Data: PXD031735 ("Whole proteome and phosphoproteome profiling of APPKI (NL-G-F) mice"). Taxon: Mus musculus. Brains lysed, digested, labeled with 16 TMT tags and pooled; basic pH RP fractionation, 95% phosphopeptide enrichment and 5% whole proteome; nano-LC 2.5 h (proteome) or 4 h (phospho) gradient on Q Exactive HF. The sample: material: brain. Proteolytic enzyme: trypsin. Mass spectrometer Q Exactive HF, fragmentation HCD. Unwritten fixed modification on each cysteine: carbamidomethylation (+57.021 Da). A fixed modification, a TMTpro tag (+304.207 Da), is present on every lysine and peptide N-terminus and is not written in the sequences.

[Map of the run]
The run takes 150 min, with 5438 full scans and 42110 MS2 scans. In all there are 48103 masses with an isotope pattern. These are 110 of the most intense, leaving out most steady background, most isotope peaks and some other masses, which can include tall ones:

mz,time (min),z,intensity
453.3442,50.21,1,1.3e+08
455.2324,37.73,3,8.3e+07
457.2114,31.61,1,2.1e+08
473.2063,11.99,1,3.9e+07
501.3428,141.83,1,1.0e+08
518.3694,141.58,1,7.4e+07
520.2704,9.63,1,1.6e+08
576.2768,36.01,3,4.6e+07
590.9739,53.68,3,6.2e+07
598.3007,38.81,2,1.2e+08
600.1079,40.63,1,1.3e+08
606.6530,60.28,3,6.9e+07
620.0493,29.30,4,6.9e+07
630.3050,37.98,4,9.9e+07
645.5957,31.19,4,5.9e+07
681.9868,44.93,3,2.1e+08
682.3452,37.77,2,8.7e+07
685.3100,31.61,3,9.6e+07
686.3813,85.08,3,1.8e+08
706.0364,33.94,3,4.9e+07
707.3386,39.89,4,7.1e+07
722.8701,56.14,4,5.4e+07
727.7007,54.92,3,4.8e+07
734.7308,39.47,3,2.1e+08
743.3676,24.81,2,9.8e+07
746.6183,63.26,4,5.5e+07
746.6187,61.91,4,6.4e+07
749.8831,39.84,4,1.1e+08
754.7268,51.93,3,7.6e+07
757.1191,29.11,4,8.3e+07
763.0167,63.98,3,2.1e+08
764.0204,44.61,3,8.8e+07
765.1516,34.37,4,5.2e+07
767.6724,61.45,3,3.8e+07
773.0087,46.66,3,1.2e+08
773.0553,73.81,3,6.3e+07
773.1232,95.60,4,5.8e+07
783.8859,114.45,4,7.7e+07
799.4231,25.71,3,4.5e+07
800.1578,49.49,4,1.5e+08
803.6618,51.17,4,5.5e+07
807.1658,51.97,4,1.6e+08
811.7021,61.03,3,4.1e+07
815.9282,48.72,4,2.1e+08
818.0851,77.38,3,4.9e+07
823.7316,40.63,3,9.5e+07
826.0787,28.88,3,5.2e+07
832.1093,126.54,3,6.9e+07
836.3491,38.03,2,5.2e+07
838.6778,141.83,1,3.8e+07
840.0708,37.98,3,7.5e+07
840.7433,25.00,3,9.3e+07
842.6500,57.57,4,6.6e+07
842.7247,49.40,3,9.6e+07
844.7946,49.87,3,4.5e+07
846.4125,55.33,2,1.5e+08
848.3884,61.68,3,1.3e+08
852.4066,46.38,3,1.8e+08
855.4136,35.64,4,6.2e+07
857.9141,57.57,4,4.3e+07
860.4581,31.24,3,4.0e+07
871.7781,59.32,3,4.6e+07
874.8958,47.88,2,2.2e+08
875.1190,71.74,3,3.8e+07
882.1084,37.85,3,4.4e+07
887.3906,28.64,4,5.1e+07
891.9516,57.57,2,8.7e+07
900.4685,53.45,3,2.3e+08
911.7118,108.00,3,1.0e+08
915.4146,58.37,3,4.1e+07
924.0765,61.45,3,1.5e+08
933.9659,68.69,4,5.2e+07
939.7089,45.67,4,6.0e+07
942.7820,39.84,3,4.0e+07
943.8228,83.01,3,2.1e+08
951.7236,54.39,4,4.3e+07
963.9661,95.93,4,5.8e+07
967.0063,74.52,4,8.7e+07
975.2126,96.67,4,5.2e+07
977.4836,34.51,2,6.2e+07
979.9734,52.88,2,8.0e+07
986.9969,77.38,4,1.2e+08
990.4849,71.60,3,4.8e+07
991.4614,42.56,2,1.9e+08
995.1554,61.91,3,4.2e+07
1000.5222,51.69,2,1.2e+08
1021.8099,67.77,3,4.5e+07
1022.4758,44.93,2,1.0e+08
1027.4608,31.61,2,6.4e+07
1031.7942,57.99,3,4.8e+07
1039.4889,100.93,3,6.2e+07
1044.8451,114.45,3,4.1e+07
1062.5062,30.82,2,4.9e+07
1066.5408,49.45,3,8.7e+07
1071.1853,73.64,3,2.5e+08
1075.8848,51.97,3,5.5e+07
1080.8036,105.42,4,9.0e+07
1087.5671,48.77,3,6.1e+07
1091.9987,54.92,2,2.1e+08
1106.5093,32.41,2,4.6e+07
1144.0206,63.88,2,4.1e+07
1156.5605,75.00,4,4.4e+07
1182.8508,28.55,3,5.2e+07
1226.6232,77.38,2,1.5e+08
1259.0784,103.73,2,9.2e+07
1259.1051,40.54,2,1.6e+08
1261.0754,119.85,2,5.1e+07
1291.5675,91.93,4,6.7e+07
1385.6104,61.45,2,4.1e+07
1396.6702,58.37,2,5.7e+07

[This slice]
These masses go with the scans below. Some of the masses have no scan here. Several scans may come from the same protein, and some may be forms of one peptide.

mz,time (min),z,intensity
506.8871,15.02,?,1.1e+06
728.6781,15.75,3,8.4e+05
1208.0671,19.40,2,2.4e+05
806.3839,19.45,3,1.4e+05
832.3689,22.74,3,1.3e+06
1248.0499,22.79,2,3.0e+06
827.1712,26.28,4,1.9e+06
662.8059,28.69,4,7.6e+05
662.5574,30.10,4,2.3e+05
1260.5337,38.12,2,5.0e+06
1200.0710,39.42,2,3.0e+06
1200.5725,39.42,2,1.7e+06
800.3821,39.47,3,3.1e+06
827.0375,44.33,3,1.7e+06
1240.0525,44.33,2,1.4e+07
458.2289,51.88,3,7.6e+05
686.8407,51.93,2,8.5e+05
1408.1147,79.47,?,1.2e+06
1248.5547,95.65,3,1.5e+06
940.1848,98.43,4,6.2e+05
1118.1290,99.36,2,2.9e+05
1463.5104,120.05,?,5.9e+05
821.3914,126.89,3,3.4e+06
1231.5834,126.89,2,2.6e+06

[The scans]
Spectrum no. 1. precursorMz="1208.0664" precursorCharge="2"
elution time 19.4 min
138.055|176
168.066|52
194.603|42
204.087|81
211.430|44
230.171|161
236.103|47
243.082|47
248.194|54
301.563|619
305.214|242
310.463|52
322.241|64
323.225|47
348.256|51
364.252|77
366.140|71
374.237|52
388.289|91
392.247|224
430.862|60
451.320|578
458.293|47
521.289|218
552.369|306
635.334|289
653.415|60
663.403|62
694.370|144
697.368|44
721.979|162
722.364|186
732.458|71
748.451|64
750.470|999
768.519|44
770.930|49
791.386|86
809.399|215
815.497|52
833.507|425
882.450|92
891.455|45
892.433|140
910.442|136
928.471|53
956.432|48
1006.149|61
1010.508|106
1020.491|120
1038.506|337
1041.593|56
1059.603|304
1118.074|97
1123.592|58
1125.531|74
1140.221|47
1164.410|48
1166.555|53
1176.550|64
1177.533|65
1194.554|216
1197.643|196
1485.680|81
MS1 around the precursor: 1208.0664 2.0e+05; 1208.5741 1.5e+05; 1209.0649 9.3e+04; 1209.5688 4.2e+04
Labelled peaks: 451.320 -> y1 | 552.369 -> y2 | 653.415 -> y3 | 750.470 -> y4 | 1123.592 -> y7 | 392.247 -> b1 | 521.289 -> b2 | 635.334 -> b3 | 722.364 -> b4 | 809.399 -> b5 | 910.442 -> b6 | 1038.506 -> b7 | 1125.531 -> b8 | 732.458 -> y4-H2O | 833.507 -> y5-CH4SO | 1059.603 -> y7-CH4SO | 791.386 -> b5-H2O | 892.433 -> b6-H2O | 1020.491 -> b7-H2O | 1194.554 -> b9-H3PO4 | 364.252 -> a1 | 694.370 -> a4 | 882.450 -> a6 | 1010.508 -> a7 | 305.214 -> tag ion
Proposed sequence: SENSSTQSS[+79.9663]PEM[+15.9949]PTTK
Est. probability: 0.95
Alternatives: none in contention
From: Rap1 GTPase-activating protein 1 (Rap1gap, A2ALS5)

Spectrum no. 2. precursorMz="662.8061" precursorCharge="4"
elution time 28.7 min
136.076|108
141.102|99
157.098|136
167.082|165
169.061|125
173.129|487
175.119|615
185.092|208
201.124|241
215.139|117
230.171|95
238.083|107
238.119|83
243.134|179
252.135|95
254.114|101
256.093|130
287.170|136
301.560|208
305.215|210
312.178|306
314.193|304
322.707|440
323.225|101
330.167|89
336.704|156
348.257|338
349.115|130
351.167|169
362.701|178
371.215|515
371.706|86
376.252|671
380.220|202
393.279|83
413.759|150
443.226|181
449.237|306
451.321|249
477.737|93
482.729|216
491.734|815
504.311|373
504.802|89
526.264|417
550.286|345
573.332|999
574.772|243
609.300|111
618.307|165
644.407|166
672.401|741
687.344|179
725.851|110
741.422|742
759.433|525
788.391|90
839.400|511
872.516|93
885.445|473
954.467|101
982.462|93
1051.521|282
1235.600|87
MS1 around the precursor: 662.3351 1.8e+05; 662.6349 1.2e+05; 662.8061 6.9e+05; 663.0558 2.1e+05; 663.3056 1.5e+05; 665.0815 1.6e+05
Labelled peaks: 175.119 -> y1 | 312.178 -> y2 | 449.237 -> y3 | 550.286 -> y4 | 687.344 -> y5 | 788.391 -> y6 | 885.445 -> y7 | 443.226 -> y7²⁺ | 376.252 -> b1 | 504.311 -> b2 | 954.467 -> y8-H3PO4 | 477.737 -> y8-H3PO4²⁺ | 1051.521 -> y9-H3PO4 | 526.264 -> y9-H3PO4²⁺ | 1235.600 -> y11-H3PO4 | 618.307 -> y11-H3PO4²⁺ | 725.851 -> y14-H3PO4²⁺ | 573.332 -> b3-H3PO4 | 672.401 -> b4-H3PO4 | 759.433 -> b5-H3PO4 | 839.400 -> b5-H2O | 872.516 -> b6-H3PO4 | 348.257 -> a1 | 157.098 -> int(PS-CO) | 167.082 -> int(PS-H2O) | 173.129 -> int(SL-CO) | 185.092 -> int(PS) | 201.124 -> int(SL) | 215.139 -> int(LE-CO) | 243.134 -> int(LE) | 330.167 -> int(SLE) | 305.215 -> tag ion
Proposed sequence: AQS[+79.9663]VSLEGSAPSPS[+79.9663]PTHTHHR selected as M+1
Est. probability: 0.99
Alternatives: none in contention
From: RAS guanyl-releasing protein 2 (Rasgrp2, Q9QUG9)

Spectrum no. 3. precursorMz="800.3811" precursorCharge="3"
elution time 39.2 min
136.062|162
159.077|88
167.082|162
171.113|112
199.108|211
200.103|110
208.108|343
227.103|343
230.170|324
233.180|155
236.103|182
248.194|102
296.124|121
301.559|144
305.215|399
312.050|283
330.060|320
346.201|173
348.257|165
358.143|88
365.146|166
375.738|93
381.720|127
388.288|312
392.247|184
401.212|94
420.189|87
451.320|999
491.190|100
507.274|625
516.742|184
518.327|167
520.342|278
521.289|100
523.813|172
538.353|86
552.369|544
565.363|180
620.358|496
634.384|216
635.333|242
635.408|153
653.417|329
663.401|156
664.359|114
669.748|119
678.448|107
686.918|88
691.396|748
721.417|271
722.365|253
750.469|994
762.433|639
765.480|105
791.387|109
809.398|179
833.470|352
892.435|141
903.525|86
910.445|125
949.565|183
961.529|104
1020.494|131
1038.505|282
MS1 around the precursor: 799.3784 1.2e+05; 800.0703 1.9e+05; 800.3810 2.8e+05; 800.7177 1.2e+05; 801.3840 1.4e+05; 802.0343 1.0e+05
Relative to scan 1, this peptide measures about 16.00 Da lighter. The peaks in common include that scan's b4, b5, b6, b7, y1, y2, y3 and y4.
Labelled peaks: 451.320 -> y1 | 552.369 -> y2 | 653.417 -> y3 | 750.469 -> y4 | 375.738 -> y4²⁺ | 392.247 -> b1 | 521.289 -> b2 | 635.333 -> b3 | 722.365 -> b4 | 809.398 -> b5 | 910.445 -> b6 | 1038.505 -> b7 | 635.408 -> y3-H2O | 791.387 -> b5-H2O | 892.435 -> b6-H2O | 1020.494 -> b7-H2O | 358.143 -> int(PEM) | 305.215 -> tag ion
Proposed sequence: SENSSTQSS[+79.9663]PEMPTTK
Est. probability: 0.90
Alternatives: SENSSTQS[+79.9663]SPEMPTTK (0.10)
Localization is not certain.
From: Rap1 GTPase-activating protein 1 (Rap1gap, A2ALS5)

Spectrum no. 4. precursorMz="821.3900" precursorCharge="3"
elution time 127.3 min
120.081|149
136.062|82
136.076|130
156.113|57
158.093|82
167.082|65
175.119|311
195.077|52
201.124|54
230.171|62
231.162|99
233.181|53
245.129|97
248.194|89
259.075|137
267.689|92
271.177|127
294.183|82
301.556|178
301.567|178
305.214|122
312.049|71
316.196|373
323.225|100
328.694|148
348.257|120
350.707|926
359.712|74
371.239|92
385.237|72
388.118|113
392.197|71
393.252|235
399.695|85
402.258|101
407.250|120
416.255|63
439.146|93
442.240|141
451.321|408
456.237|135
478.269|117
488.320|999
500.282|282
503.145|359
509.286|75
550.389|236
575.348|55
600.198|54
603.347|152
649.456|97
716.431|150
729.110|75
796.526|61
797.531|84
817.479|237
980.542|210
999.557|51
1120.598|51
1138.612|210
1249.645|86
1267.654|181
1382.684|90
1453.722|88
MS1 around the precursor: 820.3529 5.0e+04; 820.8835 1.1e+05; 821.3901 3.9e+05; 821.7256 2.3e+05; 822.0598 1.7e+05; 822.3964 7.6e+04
Labelled peaks: 175.119 -> y1 | 488.320 -> y4 | 603.347 -> y5 | 716.431 -> y6 | 817.479 -> y7 | 980.542 -> y8 | 1138.612 -> y10 | 1267.654 -> y11 | 1382.684 -> y12 | 1453.722 -> y13 | 231.162 -> b1²⁺ | 158.093 -> y1-NH3 | 271.177 -> y2-NH3 | 1120.598 -> y10-H2O | 1249.645 -> y11-H2O | 316.196 -> b3-H3PO4²⁺ | 399.695 -> b4-H3PO4²⁺ | 456.237 -> b5-H3PO4²⁺ | 136.076 -> immonium Y | 305.214 -> tag ion
Proposed sequence: RTS[+79.9663]S[+79.9663]IADEGTYTLDSILR
Est. probability: 0.85
Alternatives: RT[+79.9663]SS[+79.9663]IADEGTYTLDSILR (0.10)
Localization is not certain.
From: Unconventional myosin-Va (Myo5a, Q99104)

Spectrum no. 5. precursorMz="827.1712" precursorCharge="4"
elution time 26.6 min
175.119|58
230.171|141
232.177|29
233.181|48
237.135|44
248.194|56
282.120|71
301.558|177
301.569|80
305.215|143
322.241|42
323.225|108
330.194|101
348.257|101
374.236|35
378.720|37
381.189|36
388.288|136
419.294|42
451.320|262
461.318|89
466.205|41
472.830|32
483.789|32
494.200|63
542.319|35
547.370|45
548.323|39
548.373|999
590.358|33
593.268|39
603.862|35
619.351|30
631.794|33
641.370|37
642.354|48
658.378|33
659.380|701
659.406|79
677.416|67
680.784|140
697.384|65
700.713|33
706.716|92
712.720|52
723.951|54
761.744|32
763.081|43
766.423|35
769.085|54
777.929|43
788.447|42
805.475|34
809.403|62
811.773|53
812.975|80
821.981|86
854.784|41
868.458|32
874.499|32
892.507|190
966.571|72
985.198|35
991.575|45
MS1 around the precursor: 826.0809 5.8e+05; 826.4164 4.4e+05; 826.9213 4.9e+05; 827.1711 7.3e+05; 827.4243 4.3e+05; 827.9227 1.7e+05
Labelled peaks: 451.320 -> y1 | 548.373 -> y2 | 677.416 -> y3 | 805.475 -> y4 | 892.507 -> y5 | 991.575 -> y6 | 461.318 -> b1 | 590.358 -> b2 | 659.406 -> y3-H2O | 788.447 -> y4-NH3 | 874.499 -> y5-H2O | 659.380 -> b3-H3PO4 | 330.194 -> b3-H3PO4²⁺ | 378.720 -> b4-H3PO4²⁺ | 821.981 -> b10-H3PO4²⁺ | 237.135 -> int(HV) | 381.189 -> int(GHVS) | 305.215 -> tag ion
Proposed sequence: RES[+79.9663]PPAGQKTPDS[+79.9663]GHVSQEPK selected as M+1
Est. probability: 0.75
Alternatives: RES[+79.9663]PPAGQKT[+79.9663]PDSGHVSQEPK selected as M+1 (0.25)
Localization is not certain.
From: Rap1 GTPase-activating protein 1 (Rap1gap, A2ALS5)

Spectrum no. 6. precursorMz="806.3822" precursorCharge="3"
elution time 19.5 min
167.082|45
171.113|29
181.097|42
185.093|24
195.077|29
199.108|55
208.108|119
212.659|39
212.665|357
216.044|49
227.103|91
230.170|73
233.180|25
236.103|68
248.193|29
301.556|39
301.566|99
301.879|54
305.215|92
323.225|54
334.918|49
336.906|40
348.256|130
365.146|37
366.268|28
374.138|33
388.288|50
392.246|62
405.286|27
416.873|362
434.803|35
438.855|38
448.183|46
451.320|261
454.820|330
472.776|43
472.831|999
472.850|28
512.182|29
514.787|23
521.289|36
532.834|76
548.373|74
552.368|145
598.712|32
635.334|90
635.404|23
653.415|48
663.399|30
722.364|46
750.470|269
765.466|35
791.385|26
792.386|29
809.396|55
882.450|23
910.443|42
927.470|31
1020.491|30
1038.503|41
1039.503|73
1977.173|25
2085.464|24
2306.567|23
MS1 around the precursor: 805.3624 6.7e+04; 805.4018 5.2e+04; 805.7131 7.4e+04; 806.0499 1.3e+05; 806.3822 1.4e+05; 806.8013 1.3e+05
Labelled peaks: 451.320 -> y1 | 552.368 -> y2 | 653.415 -> y3 | 750.470 -> y4 | 392.246 -> b1 | 521.289 -> b2 | 635.334 -> b3 | 722.364 -> b4 | 809.396 -> b5 | 910.443 -> b6 | 1038.503 -> b7 | 635.404 -> y3-H2O | 791.385 -> b5-H2O | 1020.491 -> b7-H2O | 882.450 -> a6 | 374.138 -> int(PEM[+15.9949]) | 305.215 -> tag ion | 792.386 -> b5-H2O+i | 1039.503 -> b7+i
Proposed sequence: SENSSTQSS[+79.9663]PEM[+15.9949]PTTK selected as M+2
Est. probability: 0.85
Alternatives: SENSSTQS[+79.9663]SPEM[+15.9949]PTTK selected as M+2 (0.15)
Localization is not certain.
From: Rap1 GTPase-activating protein 1 (Rap1gap, A2ALS5)

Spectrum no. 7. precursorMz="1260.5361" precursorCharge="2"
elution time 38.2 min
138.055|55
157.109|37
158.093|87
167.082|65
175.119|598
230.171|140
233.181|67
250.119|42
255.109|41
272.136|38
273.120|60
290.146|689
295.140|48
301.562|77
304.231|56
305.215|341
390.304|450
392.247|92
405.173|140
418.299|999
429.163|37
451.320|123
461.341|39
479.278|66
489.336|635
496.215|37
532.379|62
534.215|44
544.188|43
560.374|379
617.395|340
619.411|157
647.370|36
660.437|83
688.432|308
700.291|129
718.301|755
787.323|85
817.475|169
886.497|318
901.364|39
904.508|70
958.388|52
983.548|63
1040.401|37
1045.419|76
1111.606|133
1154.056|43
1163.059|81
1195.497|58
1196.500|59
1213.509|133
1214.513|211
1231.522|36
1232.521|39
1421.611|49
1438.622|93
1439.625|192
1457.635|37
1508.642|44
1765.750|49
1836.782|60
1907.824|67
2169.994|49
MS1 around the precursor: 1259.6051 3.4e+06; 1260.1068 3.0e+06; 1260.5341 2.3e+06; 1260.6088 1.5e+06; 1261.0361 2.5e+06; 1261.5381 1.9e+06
Labelled peaks: 175.119 -> y1 | 290.146 -> y2 | 405.173 -> y3 | 534.215 -> y4 | 718.301 -> y6 | 418.299 -> b1 | 489.336 -> b2 | 560.374 -> b3 | 617.395 -> b4 | 688.432 -> b5 | 817.475 -> b6 | 157.109 -> y1-H2O | 158.093 -> y1-NH3 | 272.136 -> y2-H2O | 273.120 -> y2-NH3 | 700.291 -> y6-H2O | 787.323 -> y7-H3PO4 | 901.364 -> y8-H3PO4 | 958.388 -> y9-H3PO4 | 1045.419 -> y10-H3PO4 | 1213.509 -> y12-H3PO4 | 1438.622 -> y14-H3PO4 | 886.497 -> b7-H3PO4 | 983.548 -> b8-H3PO4 | 1111.606 -> b9-H3PO4 | 390.304 -> a1 | 461.341 -> a2 | 532.379 -> a3 | 660.437 -> a5 | 429.163 -> int(PSED) | 544.188 -> int(PSEDD) | 305.215 -> tag ion
Proposed sequence: LAAGAES[+79.9663]PQPASGNS[+79.9663]PSEDDR
Est. probability: 0.98
Alternatives: none in contention
From: Protein kinase C epsilon type (Prkce, P16054)

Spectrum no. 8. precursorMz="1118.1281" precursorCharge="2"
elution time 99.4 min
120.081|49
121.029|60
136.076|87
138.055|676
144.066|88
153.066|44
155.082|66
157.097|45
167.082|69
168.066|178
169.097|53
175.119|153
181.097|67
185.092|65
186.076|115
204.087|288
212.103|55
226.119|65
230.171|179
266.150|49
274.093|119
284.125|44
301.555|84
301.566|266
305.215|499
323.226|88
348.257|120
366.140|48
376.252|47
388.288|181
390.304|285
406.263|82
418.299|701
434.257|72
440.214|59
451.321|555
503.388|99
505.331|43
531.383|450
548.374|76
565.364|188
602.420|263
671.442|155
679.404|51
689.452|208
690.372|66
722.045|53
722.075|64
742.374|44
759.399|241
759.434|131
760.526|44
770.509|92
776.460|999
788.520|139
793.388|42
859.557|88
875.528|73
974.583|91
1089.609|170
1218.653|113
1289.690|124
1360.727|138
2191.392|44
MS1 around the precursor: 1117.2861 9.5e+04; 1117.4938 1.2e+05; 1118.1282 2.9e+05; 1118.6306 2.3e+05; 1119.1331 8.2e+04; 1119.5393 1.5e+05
Labelled peaks: 451.321 -> y1 | 565.364 -> y2 | 679.404 -> y3 | 776.460 -> y4 | 875.528 -> y5 | 418.299 -> b1 | 531.383 -> b2 | 602.420 -> b3 | 689.452 -> b4 | 788.520 -> b5 | 859.557 -> b6 | 974.583 -> b7 | 1089.609 -> b8 | 1218.653 -> b9 | 1289.690 -> b10 | 1360.727 -> b11 | 759.434 -> y4-NH3 | 671.442 -> b4-H2O | 770.509 -> b5-H2O | 390.304 -> a1 | 503.388 -> a2 | 760.526 -> a5 | 212.103 -> int(PN) | 305.215 -> tag ion
Proposed sequence: LIASVADDEAAVPNNK
Est. probability: 0.99
Alternatives: none in contention
From: L-lactate dehydrogenase B chain (Ldhb, P16125)

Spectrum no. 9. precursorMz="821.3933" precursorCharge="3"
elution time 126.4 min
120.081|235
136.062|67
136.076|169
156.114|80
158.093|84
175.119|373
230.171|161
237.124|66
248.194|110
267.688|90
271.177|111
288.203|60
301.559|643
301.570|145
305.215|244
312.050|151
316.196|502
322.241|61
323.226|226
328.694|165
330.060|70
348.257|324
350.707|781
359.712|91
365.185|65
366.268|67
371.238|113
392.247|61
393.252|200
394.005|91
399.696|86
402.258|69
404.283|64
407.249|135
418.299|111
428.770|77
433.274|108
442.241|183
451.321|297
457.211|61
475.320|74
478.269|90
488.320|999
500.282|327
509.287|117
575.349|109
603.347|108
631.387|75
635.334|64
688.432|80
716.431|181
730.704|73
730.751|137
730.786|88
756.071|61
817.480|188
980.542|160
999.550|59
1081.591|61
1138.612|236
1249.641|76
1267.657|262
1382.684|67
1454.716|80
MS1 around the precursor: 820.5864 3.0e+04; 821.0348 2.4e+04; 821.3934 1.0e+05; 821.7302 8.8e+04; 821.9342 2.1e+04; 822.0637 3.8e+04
Same precursor as scan 4. Recurring here: scan 4's y4, y5, y6, y7, y8, y10, y11 and y12.
Labelled peaks: 175.119 -> y1 | 288.203 -> y2 | 488.320 -> y4 | 603.347 -> y5 | 716.431 -> y6 | 817.480 -> y7 | 980.542 -> y8 | 1081.591 -> y9 | 1138.612 -> y10 | 1267.657 -> y11 | 1382.684 -> y12 | 365.185 -> b3²⁺ | 158.093 -> y1-NH3 | 271.177 -> y2-NH3 | 1249.641 -> y11-H2O | 631.387 -> b3-H3PO4 | 316.196 -> b3-H3PO4²⁺ | 399.696 -> b4-H3PO4²⁺ | 136.076 -> immonium Y | 305.215 -> tag ion
Proposed sequence: RTS[+79.9663]S[+79.9663]IADEGTYTLDSILR
Est. probability: 0.90
Alternatives: RT[+79.9663]SS[+79.9663]IADEGTYTLDSILR (0.10)
Localization is not certain.
From: Unconventional myosin-Va (Myo5a, Q99104)

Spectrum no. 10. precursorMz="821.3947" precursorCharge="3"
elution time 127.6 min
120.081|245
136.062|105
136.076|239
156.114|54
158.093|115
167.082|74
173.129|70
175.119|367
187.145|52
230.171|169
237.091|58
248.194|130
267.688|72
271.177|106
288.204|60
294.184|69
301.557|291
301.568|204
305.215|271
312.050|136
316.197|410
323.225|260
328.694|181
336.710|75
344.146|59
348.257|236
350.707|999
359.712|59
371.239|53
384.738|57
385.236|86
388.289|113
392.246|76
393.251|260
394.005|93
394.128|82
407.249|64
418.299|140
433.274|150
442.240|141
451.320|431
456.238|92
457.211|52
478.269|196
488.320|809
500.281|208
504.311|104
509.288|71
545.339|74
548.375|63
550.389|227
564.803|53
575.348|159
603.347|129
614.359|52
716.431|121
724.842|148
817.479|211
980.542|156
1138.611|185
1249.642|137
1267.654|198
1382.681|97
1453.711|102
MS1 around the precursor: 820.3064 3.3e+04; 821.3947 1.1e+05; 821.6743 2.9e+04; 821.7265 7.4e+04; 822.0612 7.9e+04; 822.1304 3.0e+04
Same precursor as scan 9. The peaks in common include that scan's y4, y5, y6, y7, y8, y10, y11 and y12.
Labelled peaks: 175.119 -> y1 | 288.204 -> y2 | 488.320 -> y4 | 603.347 -> y5 | 716.431 -> y6 | 817.479 -> y7 | 980.542 -> y8 | 1138.611 -> y10 | 1267.654 -> y11 | 1382.681 -> y12 | 1453.711 -> y13 | 158.093 -> y1-NH3 | 271.177 -> y2-NH3 | 1249.642 -> y11-H2O | 545.339 -> b2-NH3 | 316.197 -> b3-H3PO4²⁺ | 456.238 -> b5-H3PO4²⁺ | 136.076 -> immonium Y | 305.215 -> tag ion
Proposed sequence: RTS[+79.9663]S[+79.9663]IADEGTYTLDSILR
Est. probability: 0.95
Alternatives: none in contention
From: Unconventional myosin-Va (Myo5a, Q99104)

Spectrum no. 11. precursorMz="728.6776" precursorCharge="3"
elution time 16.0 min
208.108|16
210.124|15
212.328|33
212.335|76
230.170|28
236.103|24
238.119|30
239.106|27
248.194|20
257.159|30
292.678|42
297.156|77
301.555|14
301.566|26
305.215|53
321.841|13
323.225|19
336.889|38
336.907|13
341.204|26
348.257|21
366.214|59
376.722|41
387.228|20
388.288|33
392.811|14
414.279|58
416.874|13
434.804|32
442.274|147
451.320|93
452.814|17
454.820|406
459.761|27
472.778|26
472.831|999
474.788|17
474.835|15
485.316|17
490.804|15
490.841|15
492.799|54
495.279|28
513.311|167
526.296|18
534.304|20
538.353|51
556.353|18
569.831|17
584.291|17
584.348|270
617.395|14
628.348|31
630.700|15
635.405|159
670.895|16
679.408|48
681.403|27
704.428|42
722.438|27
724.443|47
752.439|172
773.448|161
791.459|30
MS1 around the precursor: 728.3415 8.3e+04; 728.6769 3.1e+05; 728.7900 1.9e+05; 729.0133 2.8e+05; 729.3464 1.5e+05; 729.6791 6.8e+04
Labelled peaks: none
Proposed sequence: unassigned

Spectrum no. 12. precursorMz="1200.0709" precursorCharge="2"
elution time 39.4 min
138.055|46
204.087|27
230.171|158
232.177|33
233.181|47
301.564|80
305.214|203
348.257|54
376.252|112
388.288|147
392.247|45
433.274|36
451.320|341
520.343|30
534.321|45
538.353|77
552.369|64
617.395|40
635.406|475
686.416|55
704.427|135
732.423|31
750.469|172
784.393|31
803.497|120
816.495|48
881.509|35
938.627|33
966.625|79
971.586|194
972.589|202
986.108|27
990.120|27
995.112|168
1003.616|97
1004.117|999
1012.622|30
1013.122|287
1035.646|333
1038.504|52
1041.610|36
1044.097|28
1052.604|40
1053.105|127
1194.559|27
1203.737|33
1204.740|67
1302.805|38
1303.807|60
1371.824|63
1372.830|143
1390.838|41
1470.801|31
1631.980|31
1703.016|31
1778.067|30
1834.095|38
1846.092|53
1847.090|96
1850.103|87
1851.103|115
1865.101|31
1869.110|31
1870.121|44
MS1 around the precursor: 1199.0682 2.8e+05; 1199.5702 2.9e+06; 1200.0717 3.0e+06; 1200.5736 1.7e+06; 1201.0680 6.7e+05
Same neutral mass as scan 3, in a different charge state and at about the same time. Recurring here: scan 3's b1, b7, y1, y2 and y4.
Labelled peaks: 451.320 -> y1 | 552.369 -> y2 | 750.469 -> y4 | 881.509 -> y5 | 392.247 -> b1 | 1038.504 -> b7 | 635.406 -> y3-H2O | 1194.559 -> b9-H3PO4 | 305.214 -> tag ion
Proposed sequence: SENSSTQSS[+79.9663]PEMPTTK
Est. probability: 0.70
Alternatives: SENSSTQS[+79.9663]SPEMPTTK (0.15)
Localization is not certain.
From: Rap1 GTPase-activating protein 1 (Rap1gap, A2ALS5)

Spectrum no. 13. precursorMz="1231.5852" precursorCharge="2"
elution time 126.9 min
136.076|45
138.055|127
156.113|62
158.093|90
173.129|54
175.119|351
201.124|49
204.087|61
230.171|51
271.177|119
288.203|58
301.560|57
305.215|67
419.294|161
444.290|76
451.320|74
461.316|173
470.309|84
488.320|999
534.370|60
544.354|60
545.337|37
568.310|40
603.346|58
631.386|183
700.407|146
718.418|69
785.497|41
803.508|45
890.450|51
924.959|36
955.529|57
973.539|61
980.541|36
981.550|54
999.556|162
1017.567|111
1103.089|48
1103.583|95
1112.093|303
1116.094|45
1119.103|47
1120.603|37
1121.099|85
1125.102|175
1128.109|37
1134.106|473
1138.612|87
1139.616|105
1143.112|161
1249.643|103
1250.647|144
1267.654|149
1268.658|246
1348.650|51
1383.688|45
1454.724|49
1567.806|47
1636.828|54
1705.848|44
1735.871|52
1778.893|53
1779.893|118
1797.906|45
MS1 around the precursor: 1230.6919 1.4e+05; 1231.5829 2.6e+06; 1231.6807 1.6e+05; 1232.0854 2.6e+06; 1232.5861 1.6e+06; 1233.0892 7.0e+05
Labelled peaks: 175.119 -> y1 | 288.203 -> y2 | 488.320 -> y4 | 603.346 -> y5 | 980.541 -> y8 | 461.316 -> b1 | 158.093 -> y1-NH3 | 271.177 -> y2-NH3 | 470.309 -> y4-H2O | 1120.603 -> y10-H3PO4 | 1249.643 -> y11-H3PO4 | 544.354 -> b2-H2O | 545.337 -> b2-NH3 | 631.386 -> b3-H3PO4 | 718.418 -> b4-H3PO4 | 1017.567 -> b7-H3PO4 | 534.370 -> a2 | 136.076 -> immonium Y | 305.215 -> tag ion | 1250.647 -> y11-H3PO4+i
Proposed sequence: RTS[+79.9663]SIADEGT[+79.9663]YTLDSILR
Est. probability: 0.40
Alternatives: RTS[+79.9663]S[+79.9663]IADEGTYTLDSILR (0.20); RTSS[+79.9663]IADEGT[+79.9663]YTLDSILR (0.20)
Localization is not certain.
From: Unconventional myosin-Va (Myo5a, Q99104)

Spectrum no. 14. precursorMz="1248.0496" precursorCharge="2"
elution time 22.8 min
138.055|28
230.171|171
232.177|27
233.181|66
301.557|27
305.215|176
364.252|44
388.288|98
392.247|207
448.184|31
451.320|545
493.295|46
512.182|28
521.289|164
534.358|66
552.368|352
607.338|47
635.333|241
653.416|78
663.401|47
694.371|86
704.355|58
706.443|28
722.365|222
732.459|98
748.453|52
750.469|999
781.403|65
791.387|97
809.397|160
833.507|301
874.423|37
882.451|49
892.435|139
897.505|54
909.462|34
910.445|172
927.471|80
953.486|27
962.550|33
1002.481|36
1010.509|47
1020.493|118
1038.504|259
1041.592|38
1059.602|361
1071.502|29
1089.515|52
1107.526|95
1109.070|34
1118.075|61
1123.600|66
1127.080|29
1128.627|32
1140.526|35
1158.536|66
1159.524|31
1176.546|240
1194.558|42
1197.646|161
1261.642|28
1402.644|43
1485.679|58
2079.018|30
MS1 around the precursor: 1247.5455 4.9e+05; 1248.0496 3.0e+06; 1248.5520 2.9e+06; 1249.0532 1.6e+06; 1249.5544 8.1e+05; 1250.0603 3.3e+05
Against scan 1, this peptide measures about 79.97 Da heavier. Recurring here: that scan's b5, b6, b7, y1, y2, y3, y4 and y7.
Labelled peaks: 451.320 -> y1 | 552.368 -> y2 | 653.416 -> y3 | 750.469 -> y4 | 897.505 -> y5 | 1123.600 -> y7 | 392.247 -> b1 | 521.289 -> b2 | 635.333 -> b3 | 722.365 -> b4 | 809.397 -> b5 | 910.445 -> b6 | 1038.504 -> b7 | 534.358 -> y2-H2O | 732.459 -> y4-H2O | 833.507 -> y5-CH4SO | 962.550 -> y6-CH4SO | 1059.602 -> y7-CH4SO | 704.355 -> b4-H2O | 791.387 -> b5-H2O | 892.435 -> b6-H2O | 1020.493 -> b7-H2O | 1107.526 -> b8-H3PO4 | 364.252 -> a1 | 493.295 -> a2 | 607.338 -> a3 | 694.371 -> a4 | 781.403 -> a5 | 882.451 -> a6 | 1010.509 -> a7 | 305.215 -> tag ion
Proposed sequence: SENSSTQS[+79.9663]S[+79.9663]PEM[+15.9949]PTTK
Est. probability: 0.99
Alternatives: none in contention
From: Rap1 GTPase-activating protein 1 (Rap1gap, A2ALS5)

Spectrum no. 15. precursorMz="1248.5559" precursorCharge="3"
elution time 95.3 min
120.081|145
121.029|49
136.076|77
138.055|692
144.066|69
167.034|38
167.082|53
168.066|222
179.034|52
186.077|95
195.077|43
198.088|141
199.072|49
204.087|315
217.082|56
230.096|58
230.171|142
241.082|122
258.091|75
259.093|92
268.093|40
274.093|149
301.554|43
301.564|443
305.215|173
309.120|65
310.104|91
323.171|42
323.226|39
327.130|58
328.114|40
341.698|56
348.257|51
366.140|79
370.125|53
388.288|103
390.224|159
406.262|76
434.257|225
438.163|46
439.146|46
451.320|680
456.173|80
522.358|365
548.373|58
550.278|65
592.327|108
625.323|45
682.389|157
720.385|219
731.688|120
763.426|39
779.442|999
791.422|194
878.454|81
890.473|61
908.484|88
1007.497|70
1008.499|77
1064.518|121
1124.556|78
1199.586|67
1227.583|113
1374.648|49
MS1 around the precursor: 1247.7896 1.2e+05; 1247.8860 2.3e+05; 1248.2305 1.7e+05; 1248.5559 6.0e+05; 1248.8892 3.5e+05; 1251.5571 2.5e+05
Labelled peaks: 451.320 -> y1 | 522.358 -> y2 | 682.389 -> y3 | 341.698 -> y3²⁺ | 779.442 -> y4 | 390.224 -> y4²⁺ | 908.484 -> y5 | 1124.556 -> y7 | 434.257 -> b1 | 592.327 -> b3 | 720.385 -> b4 | 791.422 -> b5 | 878.454 -> b6 | 1007.497 -> b7 | 1064.518 -> b8 | 1227.583 -> b9 | 1374.648 -> b10 | 890.473 -> y5-H2O | 406.262 -> a1 | 763.426 -> a5 | 1199.586 -> a9 | 199.072 -> int(SE-H2O) | 217.082 -> int(SE) | 230.096 -> int(PC-CO) | 241.082 -> int(EE-H2O) | 258.091 -> int(PC) | 259.093 -> int(EE) | 120.081 -> immonium F | 136.076 -> immonium Y | 305.215 -> tag ion | 1008.499 -> b7+i
Proposed sequence: EGTQASEGYFS[+79.9663]QSQEEEFAQSEEPCAK selected as M+2
Est. probability: 0.50
Alternatives: EGTQASEGYFSQS[+79.9663]QEEEFAQSEEPCAK selected as M+2 (0.45); EGTQASEGYFSQSQEEEFAQS[+79.9663]EEPCAK selected as M+2 (0.05)
Localization is not certain.
From: Drebrin (Dbn1, Q9QXS6)

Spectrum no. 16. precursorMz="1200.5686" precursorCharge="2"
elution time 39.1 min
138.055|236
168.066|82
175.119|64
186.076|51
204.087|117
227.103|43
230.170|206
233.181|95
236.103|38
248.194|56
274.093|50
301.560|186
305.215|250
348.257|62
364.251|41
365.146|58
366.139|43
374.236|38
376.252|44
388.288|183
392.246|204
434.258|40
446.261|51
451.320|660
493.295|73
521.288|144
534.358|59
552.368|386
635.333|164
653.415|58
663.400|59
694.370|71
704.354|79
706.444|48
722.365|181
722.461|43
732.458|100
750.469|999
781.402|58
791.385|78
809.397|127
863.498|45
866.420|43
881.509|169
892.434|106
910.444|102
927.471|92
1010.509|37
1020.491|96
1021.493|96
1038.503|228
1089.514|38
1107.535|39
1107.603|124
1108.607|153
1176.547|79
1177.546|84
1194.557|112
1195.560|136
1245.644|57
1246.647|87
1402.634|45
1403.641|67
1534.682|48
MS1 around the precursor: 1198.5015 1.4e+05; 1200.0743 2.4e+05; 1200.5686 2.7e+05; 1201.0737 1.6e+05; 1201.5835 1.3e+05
Labelled peaks: 451.320 -> y1 | 552.368 -> y2 | 653.415 -> y3 | 750.469 -> y4 | 881.509 -> y5 | 1107.603 -> y7 | 392.246 -> b1 | 521.288 -> b2 | 635.333 -> b3 | 722.365 -> b4 | 809.397 -> b5 | 910.444 -> b6 | 1038.503 -> b7 | 534.358 -> y2-H2O | 732.458 -> y4-H2O | 863.498 -> y5-H2O | 704.354 -> b4-H2O | 791.385 -> b5-H2O | 892.434 -> b6-H2O | 1020.491 -> b7-H2O | 1107.535 -> b8-H2O | 1194.557 -> b9-H3PO4 | 364.251 -> a1 | 493.295 -> a2 | 694.370 -> a4 | 781.402 -> a5 | 1010.509 -> a7 | 227.103 -> int(PE) | 305.215 -> tag ion | 1021.493 -> b7-H2O+i | 1108.607 -> y7+i | 1195.560 -> b9-H3PO4+i
Proposed sequence: SENSSTQSS[+79.9663]PEMPTTK selected as M+1
Est. probability: 0.85
Alternatives: SENSSTQS[+79.9663]SPEMPTTK selected as M+1 (0.10)
Localization is not certain.
From: Rap1 GTPase-activating protein 1 (Rap1gap, A2ALS5)

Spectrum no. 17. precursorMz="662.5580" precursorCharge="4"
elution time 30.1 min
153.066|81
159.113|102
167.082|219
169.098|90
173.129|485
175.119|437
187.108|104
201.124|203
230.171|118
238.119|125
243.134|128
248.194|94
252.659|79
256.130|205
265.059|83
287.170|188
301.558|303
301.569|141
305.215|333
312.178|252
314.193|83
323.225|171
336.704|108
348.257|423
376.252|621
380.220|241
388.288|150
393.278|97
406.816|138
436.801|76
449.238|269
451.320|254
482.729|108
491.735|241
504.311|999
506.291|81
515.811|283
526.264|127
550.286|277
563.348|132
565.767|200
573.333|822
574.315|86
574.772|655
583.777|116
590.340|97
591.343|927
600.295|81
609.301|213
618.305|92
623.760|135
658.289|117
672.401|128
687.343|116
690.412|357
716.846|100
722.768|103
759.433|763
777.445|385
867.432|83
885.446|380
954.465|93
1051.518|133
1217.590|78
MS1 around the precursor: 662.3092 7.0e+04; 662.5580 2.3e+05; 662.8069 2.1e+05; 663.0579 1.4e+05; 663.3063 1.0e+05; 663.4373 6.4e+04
Labelled peaks: 175.119 -> y1 | 312.178 -> y2 | 449.238 -> y3 | 550.286 -> y4 | 687.343 -> y5 | 885.446 -> y7 | 376.252 -> b1 | 504.311 -> b2 | 591.343 -> b3 | 690.412 -> b4 | 777.445 -> b5 | 867.432 -> y7-H2O | 954.465 -> y8-H3PO4 | 1051.518 -> y9-H3PO4 | 526.264 -> y9-H3PO4²⁺ | 573.333 -> b3-H2O | 574.315 -> b3-NH3 | 672.401 -> b4-H2O | 759.433 -> b5-H2O | 348.257 -> a1 | 563.348 -> a3 | 159.113 -> int(SV-CO) | 169.098 -> int(AP) | 173.129 -> int(SL-CO) | 187.108 -> int(SV) | 201.124 -> int(SL) | 238.119 -> int(SAP-H2O) | 243.134 -> int(LE) | 256.130 -> int(SAP) | 265.059 -> int(PS[+79.9663]) | 305.215 -> tag ion
Proposed sequence: AQSVSLEGSAPS[+79.9663]PS[+79.9663]PTHTHHR
Est. probability: 0.85
Alternatives: AQSVSLEGS[+79.9663]APSPS[+79.9663]PTHTHHR (0.10)
Localization is not certain.
From: RAS guanyl-releasing protein 2 (Rasgrp2, Q9QUG9)

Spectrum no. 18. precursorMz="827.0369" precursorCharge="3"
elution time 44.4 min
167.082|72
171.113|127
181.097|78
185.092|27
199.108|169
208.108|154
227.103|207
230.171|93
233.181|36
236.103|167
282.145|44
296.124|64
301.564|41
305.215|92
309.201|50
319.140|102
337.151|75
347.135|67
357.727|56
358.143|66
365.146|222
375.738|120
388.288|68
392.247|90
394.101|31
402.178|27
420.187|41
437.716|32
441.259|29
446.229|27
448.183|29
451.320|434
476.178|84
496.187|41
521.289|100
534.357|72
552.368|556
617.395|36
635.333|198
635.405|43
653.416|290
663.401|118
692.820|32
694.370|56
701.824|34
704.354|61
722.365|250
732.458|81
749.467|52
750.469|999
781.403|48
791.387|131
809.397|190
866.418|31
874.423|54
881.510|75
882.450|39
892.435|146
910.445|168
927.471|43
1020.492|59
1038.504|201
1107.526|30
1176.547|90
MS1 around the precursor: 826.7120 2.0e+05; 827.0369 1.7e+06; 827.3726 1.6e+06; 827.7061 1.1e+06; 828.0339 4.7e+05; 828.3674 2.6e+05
Relative to scan 3, the neutral mass is about 79.97 Da heavier. Shared peaks include that scan's b5, b6, b7, y1, y2, y3, y4 and y4²⁺.
Labelled peaks: 451.320 -> y1 | 552.368 -> y2 | 653.416 -> y3 | 750.469 -> y4 | 375.738 -> y4²⁺ | 881.510 -> y5 | 441.259 -> y5²⁺ | 392.247 -> b1 | 521.289 -> b2 | 635.333 -> b3 | 722.365 -> b4 | 809.397 -> b5 | 910.445 -> b6 | 1038.504 -> b7 | 534.357 -> y2-H2O | 635.405 -> y3-H2O | 732.458 -> y4-H2O | 704.354 -> b4-H2O | 791.387 -> b5-H2O | 892.435 -> b6-H2O | 1020.492 -> b7-H2O | 1107.526 -> b8-H3PO4 | 694.370 -> a4 | 781.403 -> a5 | 882.450 -> a6 | 171.113 -> int(PT-CO) | 181.097 -> int(PT-H2O) | 199.108 -> int(PT) | 227.103 -> int(PE) | 358.143 -> int(PEM) | 394.101 -> int(S[+79.9663]PE) | 305.215 -> tag ion
Proposed sequence: SENSSTQS[+79.9663]S[+79.9663]PEMPTTK
Est. probability: 0.99
Alternatives: none in contention
From: Rap1 GTPase-activating protein 1 (Rap1gap, A2ALS5)

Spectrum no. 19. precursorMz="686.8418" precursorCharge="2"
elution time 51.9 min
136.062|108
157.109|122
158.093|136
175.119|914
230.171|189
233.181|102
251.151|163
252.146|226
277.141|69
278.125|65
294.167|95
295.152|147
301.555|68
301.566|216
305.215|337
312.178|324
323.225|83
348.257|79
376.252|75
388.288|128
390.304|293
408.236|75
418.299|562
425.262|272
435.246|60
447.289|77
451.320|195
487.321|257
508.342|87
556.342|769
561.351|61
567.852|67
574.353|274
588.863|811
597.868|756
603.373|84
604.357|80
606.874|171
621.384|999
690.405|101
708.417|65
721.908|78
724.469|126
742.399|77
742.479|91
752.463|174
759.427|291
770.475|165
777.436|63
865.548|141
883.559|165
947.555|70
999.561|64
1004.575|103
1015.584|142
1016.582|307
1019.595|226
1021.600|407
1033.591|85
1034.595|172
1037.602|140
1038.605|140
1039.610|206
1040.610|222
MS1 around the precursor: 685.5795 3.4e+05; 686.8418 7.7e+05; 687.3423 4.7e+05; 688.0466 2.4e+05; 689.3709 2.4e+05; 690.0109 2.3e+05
Labelled peaks: 175.119 -> y1 | 312.178 -> y2 | 425.262 -> y3 | 621.384 -> y5 | 418.299 -> b1 | 157.109 -> y1-H2O | 158.093 -> y1-NH3 | 294.167 -> y2-H2O | 295.152 -> y2-NH3 | 408.236 -> y3-NH3 | 604.357 -> y5-NH3 | 690.405 -> y6-H3PO4 | 487.321 -> b2-H3PO4 | 390.304 -> a1 | 305.215 -> tag ion
Proposed sequence: LS[+79.9663]S[+79.9663]PVLHR
Est. probability: 0.99
Alternatives: none in contention
From: Drebrin (Dbn1, Q9QXS6)

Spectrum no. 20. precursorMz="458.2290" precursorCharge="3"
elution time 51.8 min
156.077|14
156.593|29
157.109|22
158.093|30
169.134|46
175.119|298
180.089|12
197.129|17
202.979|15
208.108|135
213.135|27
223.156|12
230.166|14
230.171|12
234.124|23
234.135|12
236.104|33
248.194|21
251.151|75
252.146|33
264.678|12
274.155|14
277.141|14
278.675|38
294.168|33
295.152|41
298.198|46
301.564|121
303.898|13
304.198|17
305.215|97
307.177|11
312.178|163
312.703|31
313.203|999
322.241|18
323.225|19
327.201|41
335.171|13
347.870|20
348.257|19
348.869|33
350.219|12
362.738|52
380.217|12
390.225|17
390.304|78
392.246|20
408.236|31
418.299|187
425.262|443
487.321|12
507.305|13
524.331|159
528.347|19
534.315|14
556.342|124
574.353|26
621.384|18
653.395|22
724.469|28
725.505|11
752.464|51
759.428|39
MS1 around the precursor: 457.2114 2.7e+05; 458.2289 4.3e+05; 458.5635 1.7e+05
The same neutral mass as scan 19, in a different charge state and at about the same time. Recurring here: that scan's b1, y1, y2, y3 and y5.
Labelled peaks: 175.119 -> y1 | 312.178 -> y2 | 156.593 -> y2²⁺ | 425.262 -> y3 | 213.135 -> y3²⁺ | 524.331 -> y4 | 621.384 -> y5 | 418.299 -> b1 | 157.109 -> y1-H2O | 158.093 -> y1-NH3 | 294.168 -> y2-H2O | 295.152 -> y2-NH3 | 408.236 -> y3-NH3 | 507.305 -> y4-NH3 | 487.321 -> b2-H3PO4 | 390.304 -> a1 | 350.219 -> int(VLH) | 305.215 -> tag ion
Proposed sequence: LS[+79.9663]S[+79.9663]PVLHR
Est. probability: 0.99
Alternatives: none in contention
From: Drebrin (Dbn1, Q9QXS6)

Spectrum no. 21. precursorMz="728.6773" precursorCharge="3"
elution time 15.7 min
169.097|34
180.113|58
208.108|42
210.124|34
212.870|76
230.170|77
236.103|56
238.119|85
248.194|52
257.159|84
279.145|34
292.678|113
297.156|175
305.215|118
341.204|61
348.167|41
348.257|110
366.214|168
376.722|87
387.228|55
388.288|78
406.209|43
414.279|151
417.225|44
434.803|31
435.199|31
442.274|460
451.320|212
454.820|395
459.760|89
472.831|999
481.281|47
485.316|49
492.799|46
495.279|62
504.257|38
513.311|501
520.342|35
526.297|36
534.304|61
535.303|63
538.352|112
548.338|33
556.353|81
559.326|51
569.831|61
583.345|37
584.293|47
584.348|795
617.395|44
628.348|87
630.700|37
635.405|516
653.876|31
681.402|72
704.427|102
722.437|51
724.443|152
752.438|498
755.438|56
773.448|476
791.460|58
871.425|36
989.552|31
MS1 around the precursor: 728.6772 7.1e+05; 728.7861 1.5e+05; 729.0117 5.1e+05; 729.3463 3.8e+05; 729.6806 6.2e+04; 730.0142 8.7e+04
Labelled peaks: none
Proposed sequence: unknown

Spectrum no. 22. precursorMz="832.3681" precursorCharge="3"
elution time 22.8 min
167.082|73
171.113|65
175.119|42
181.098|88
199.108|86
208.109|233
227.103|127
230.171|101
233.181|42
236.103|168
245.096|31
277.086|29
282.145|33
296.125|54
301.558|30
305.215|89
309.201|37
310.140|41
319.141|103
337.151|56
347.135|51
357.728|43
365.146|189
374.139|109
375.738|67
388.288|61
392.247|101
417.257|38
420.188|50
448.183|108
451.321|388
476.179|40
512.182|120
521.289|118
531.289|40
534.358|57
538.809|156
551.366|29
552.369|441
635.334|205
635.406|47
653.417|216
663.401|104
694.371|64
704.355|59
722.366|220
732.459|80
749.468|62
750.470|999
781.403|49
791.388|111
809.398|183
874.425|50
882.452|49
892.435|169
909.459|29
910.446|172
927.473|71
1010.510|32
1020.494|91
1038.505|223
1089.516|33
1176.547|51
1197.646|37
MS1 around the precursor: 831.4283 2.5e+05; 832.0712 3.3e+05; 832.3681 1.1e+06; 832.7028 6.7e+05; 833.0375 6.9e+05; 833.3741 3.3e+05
Same neutral mass as scan 14, at another charge and at about the same time. Recurring here: scan 14's b4, b5, b6, b7, y1, y2, y3 and y4.
Labelled peaks: 451.321 -> y1 | 552.369 -> y2 | 653.417 -> y3 | 750.470 -> y4 | 375.738 -> y4²⁺ | 392.247 -> b1 | 521.289 -> b2 | 635.334 -> b3 | 722.366 -> b4 | 809.398 -> b5 | 910.446 -> b6 | 1038.505 -> b7 | 534.358 -> y2-H2O | 635.406 -> y3-H2O | 732.459 -> y4-H2O | 704.355 -> b4-H2O | 791.388 -> b5-H2O | 892.435 -> b6-H2O | 1020.494 -> b7-H2O | 694.371 -> a4 | 781.403 -> a5 | 882.452 -> a6 | 1010.510 -> a7 | 171.113 -> int(PT-CO) | 181.098 -> int(PT-H2O) | 199.108 -> int(PT) | 227.103 -> int(PE) | 245.096 -> int(M[+15.9949]P) | 277.086 -> int(EM[+15.9949]) | 374.139 -> int(PEM[+15.9949]) | 305.215 -> tag ion
Proposed sequence: SENSSTQS[+79.9663]S[+79.9663]PEM[+15.9949]PTTK
Est. probability: 0.99
Alternatives: none in contention
From: Rap1 GTPase-activating protein 1 (Rap1gap, A2ALS5)

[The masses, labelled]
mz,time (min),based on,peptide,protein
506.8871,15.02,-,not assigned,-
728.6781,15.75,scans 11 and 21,not assigned,-
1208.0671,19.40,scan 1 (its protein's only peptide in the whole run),SENSSTQSS[+79.9663]PEM[+15.9949]PTTK,Rap1gap (rests on one peptide)
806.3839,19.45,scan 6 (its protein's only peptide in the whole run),SENSSTQSS[+79.9663]PEM[+15.9949]PTTK selected as M+2 (site uncertain),Rap1gap (rests on one peptide)
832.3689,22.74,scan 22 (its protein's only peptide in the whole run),SENSSTQS[+79.9663]S[+79.9663]PEM[+15.9949]PTTK,Rap1gap (rests on one peptide)
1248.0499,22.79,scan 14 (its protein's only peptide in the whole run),SENSSTQS[+79.9663]S[+79.9663]PEM[+15.9949]PTTK,Rap1gap (rests on one peptide)
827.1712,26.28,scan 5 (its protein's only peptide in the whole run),RES[+79.9663]PPAGQKTPDS[+79.9663]GHVSQEPK selected as M+1 (site uncertain),Rap1gap (rests on one peptide)
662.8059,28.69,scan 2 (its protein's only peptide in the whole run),AQS[+79.9663]VSLEGSAPSPS[+79.9663]PTHTHHR selected as M+1,Rasgrp2 (rests on one peptide)
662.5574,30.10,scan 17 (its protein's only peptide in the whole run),AQSVSLEGSAPS[+79.9663]PS[+79.9663]PTHTHHR (site uncertain),Rasgrp2 (rests on one peptide)
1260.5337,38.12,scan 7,LAAGAES[+79.9663]PQPASGNS[+79.9663]PSEDDR,Prkce
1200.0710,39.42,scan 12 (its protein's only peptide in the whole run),SENSSTQSS[+79.9663]PEMPTTK (site uncertain),Rap1gap (rests on one peptide)
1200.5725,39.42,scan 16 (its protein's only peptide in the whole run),SENSSTQSS[+79.9663]PEMPTTK selected as M+1 (site uncertain),Rap1gap (rests on one peptide)
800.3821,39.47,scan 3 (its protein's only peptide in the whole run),SENSSTQSS[+79.9663]PEMPTTK (site uncertain),Rap1gap (rests on one peptide)
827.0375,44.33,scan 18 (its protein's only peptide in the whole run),SENSSTQS[+79.9663]S[+79.9663]PEMPTTK,Rap1gap (rests on one peptide)
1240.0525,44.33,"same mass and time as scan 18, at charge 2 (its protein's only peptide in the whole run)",SENSSTQS[+79.9663]S[+79.9663]PEMPTTK,Rap1gap (rests on one peptide)
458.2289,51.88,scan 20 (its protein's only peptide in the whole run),LS[+79.9663]S[+79.9663]PVLHR,Dbn1 (rests on one peptide)
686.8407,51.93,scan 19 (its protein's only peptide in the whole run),LS[+79.9663]S[+79.9663]PVLHR,Dbn1 (rests on one peptide)
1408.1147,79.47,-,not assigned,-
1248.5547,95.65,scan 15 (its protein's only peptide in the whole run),EGTQASEGYFS[+79.9663]QSQEEEFAQSEEPCAK selected as M+2 (site uncertain),Dbn1 (rests on one peptide)
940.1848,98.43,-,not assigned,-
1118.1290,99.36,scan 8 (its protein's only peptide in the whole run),LIASVADDEAAVPNNK,Ldhb (rests on one peptide)
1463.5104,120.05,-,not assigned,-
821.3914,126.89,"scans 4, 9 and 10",RTS[+79.9663]S[+79.9663]IADEGTYTLDSILR,Myo5a
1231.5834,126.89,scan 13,RTS[+79.9663]SIADEGT[+79.9663]YTLDSILR (site uncertain),Myo5a

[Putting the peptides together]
- Scans 1, 3, 5, 6, 12, 14, 16, 18 and 22: 2 peptides of Rap1 GTPase-activating protein 1 (Rap1gap, A2ALS5). These scans cover residues 513-549 of its 663 residues.
- Scans 15, 19 and 20: 2 peptides of Drebrin (Dbn1, Q9QXS6). These scans cover residues 140-147 and 646-672 of its 706 residues.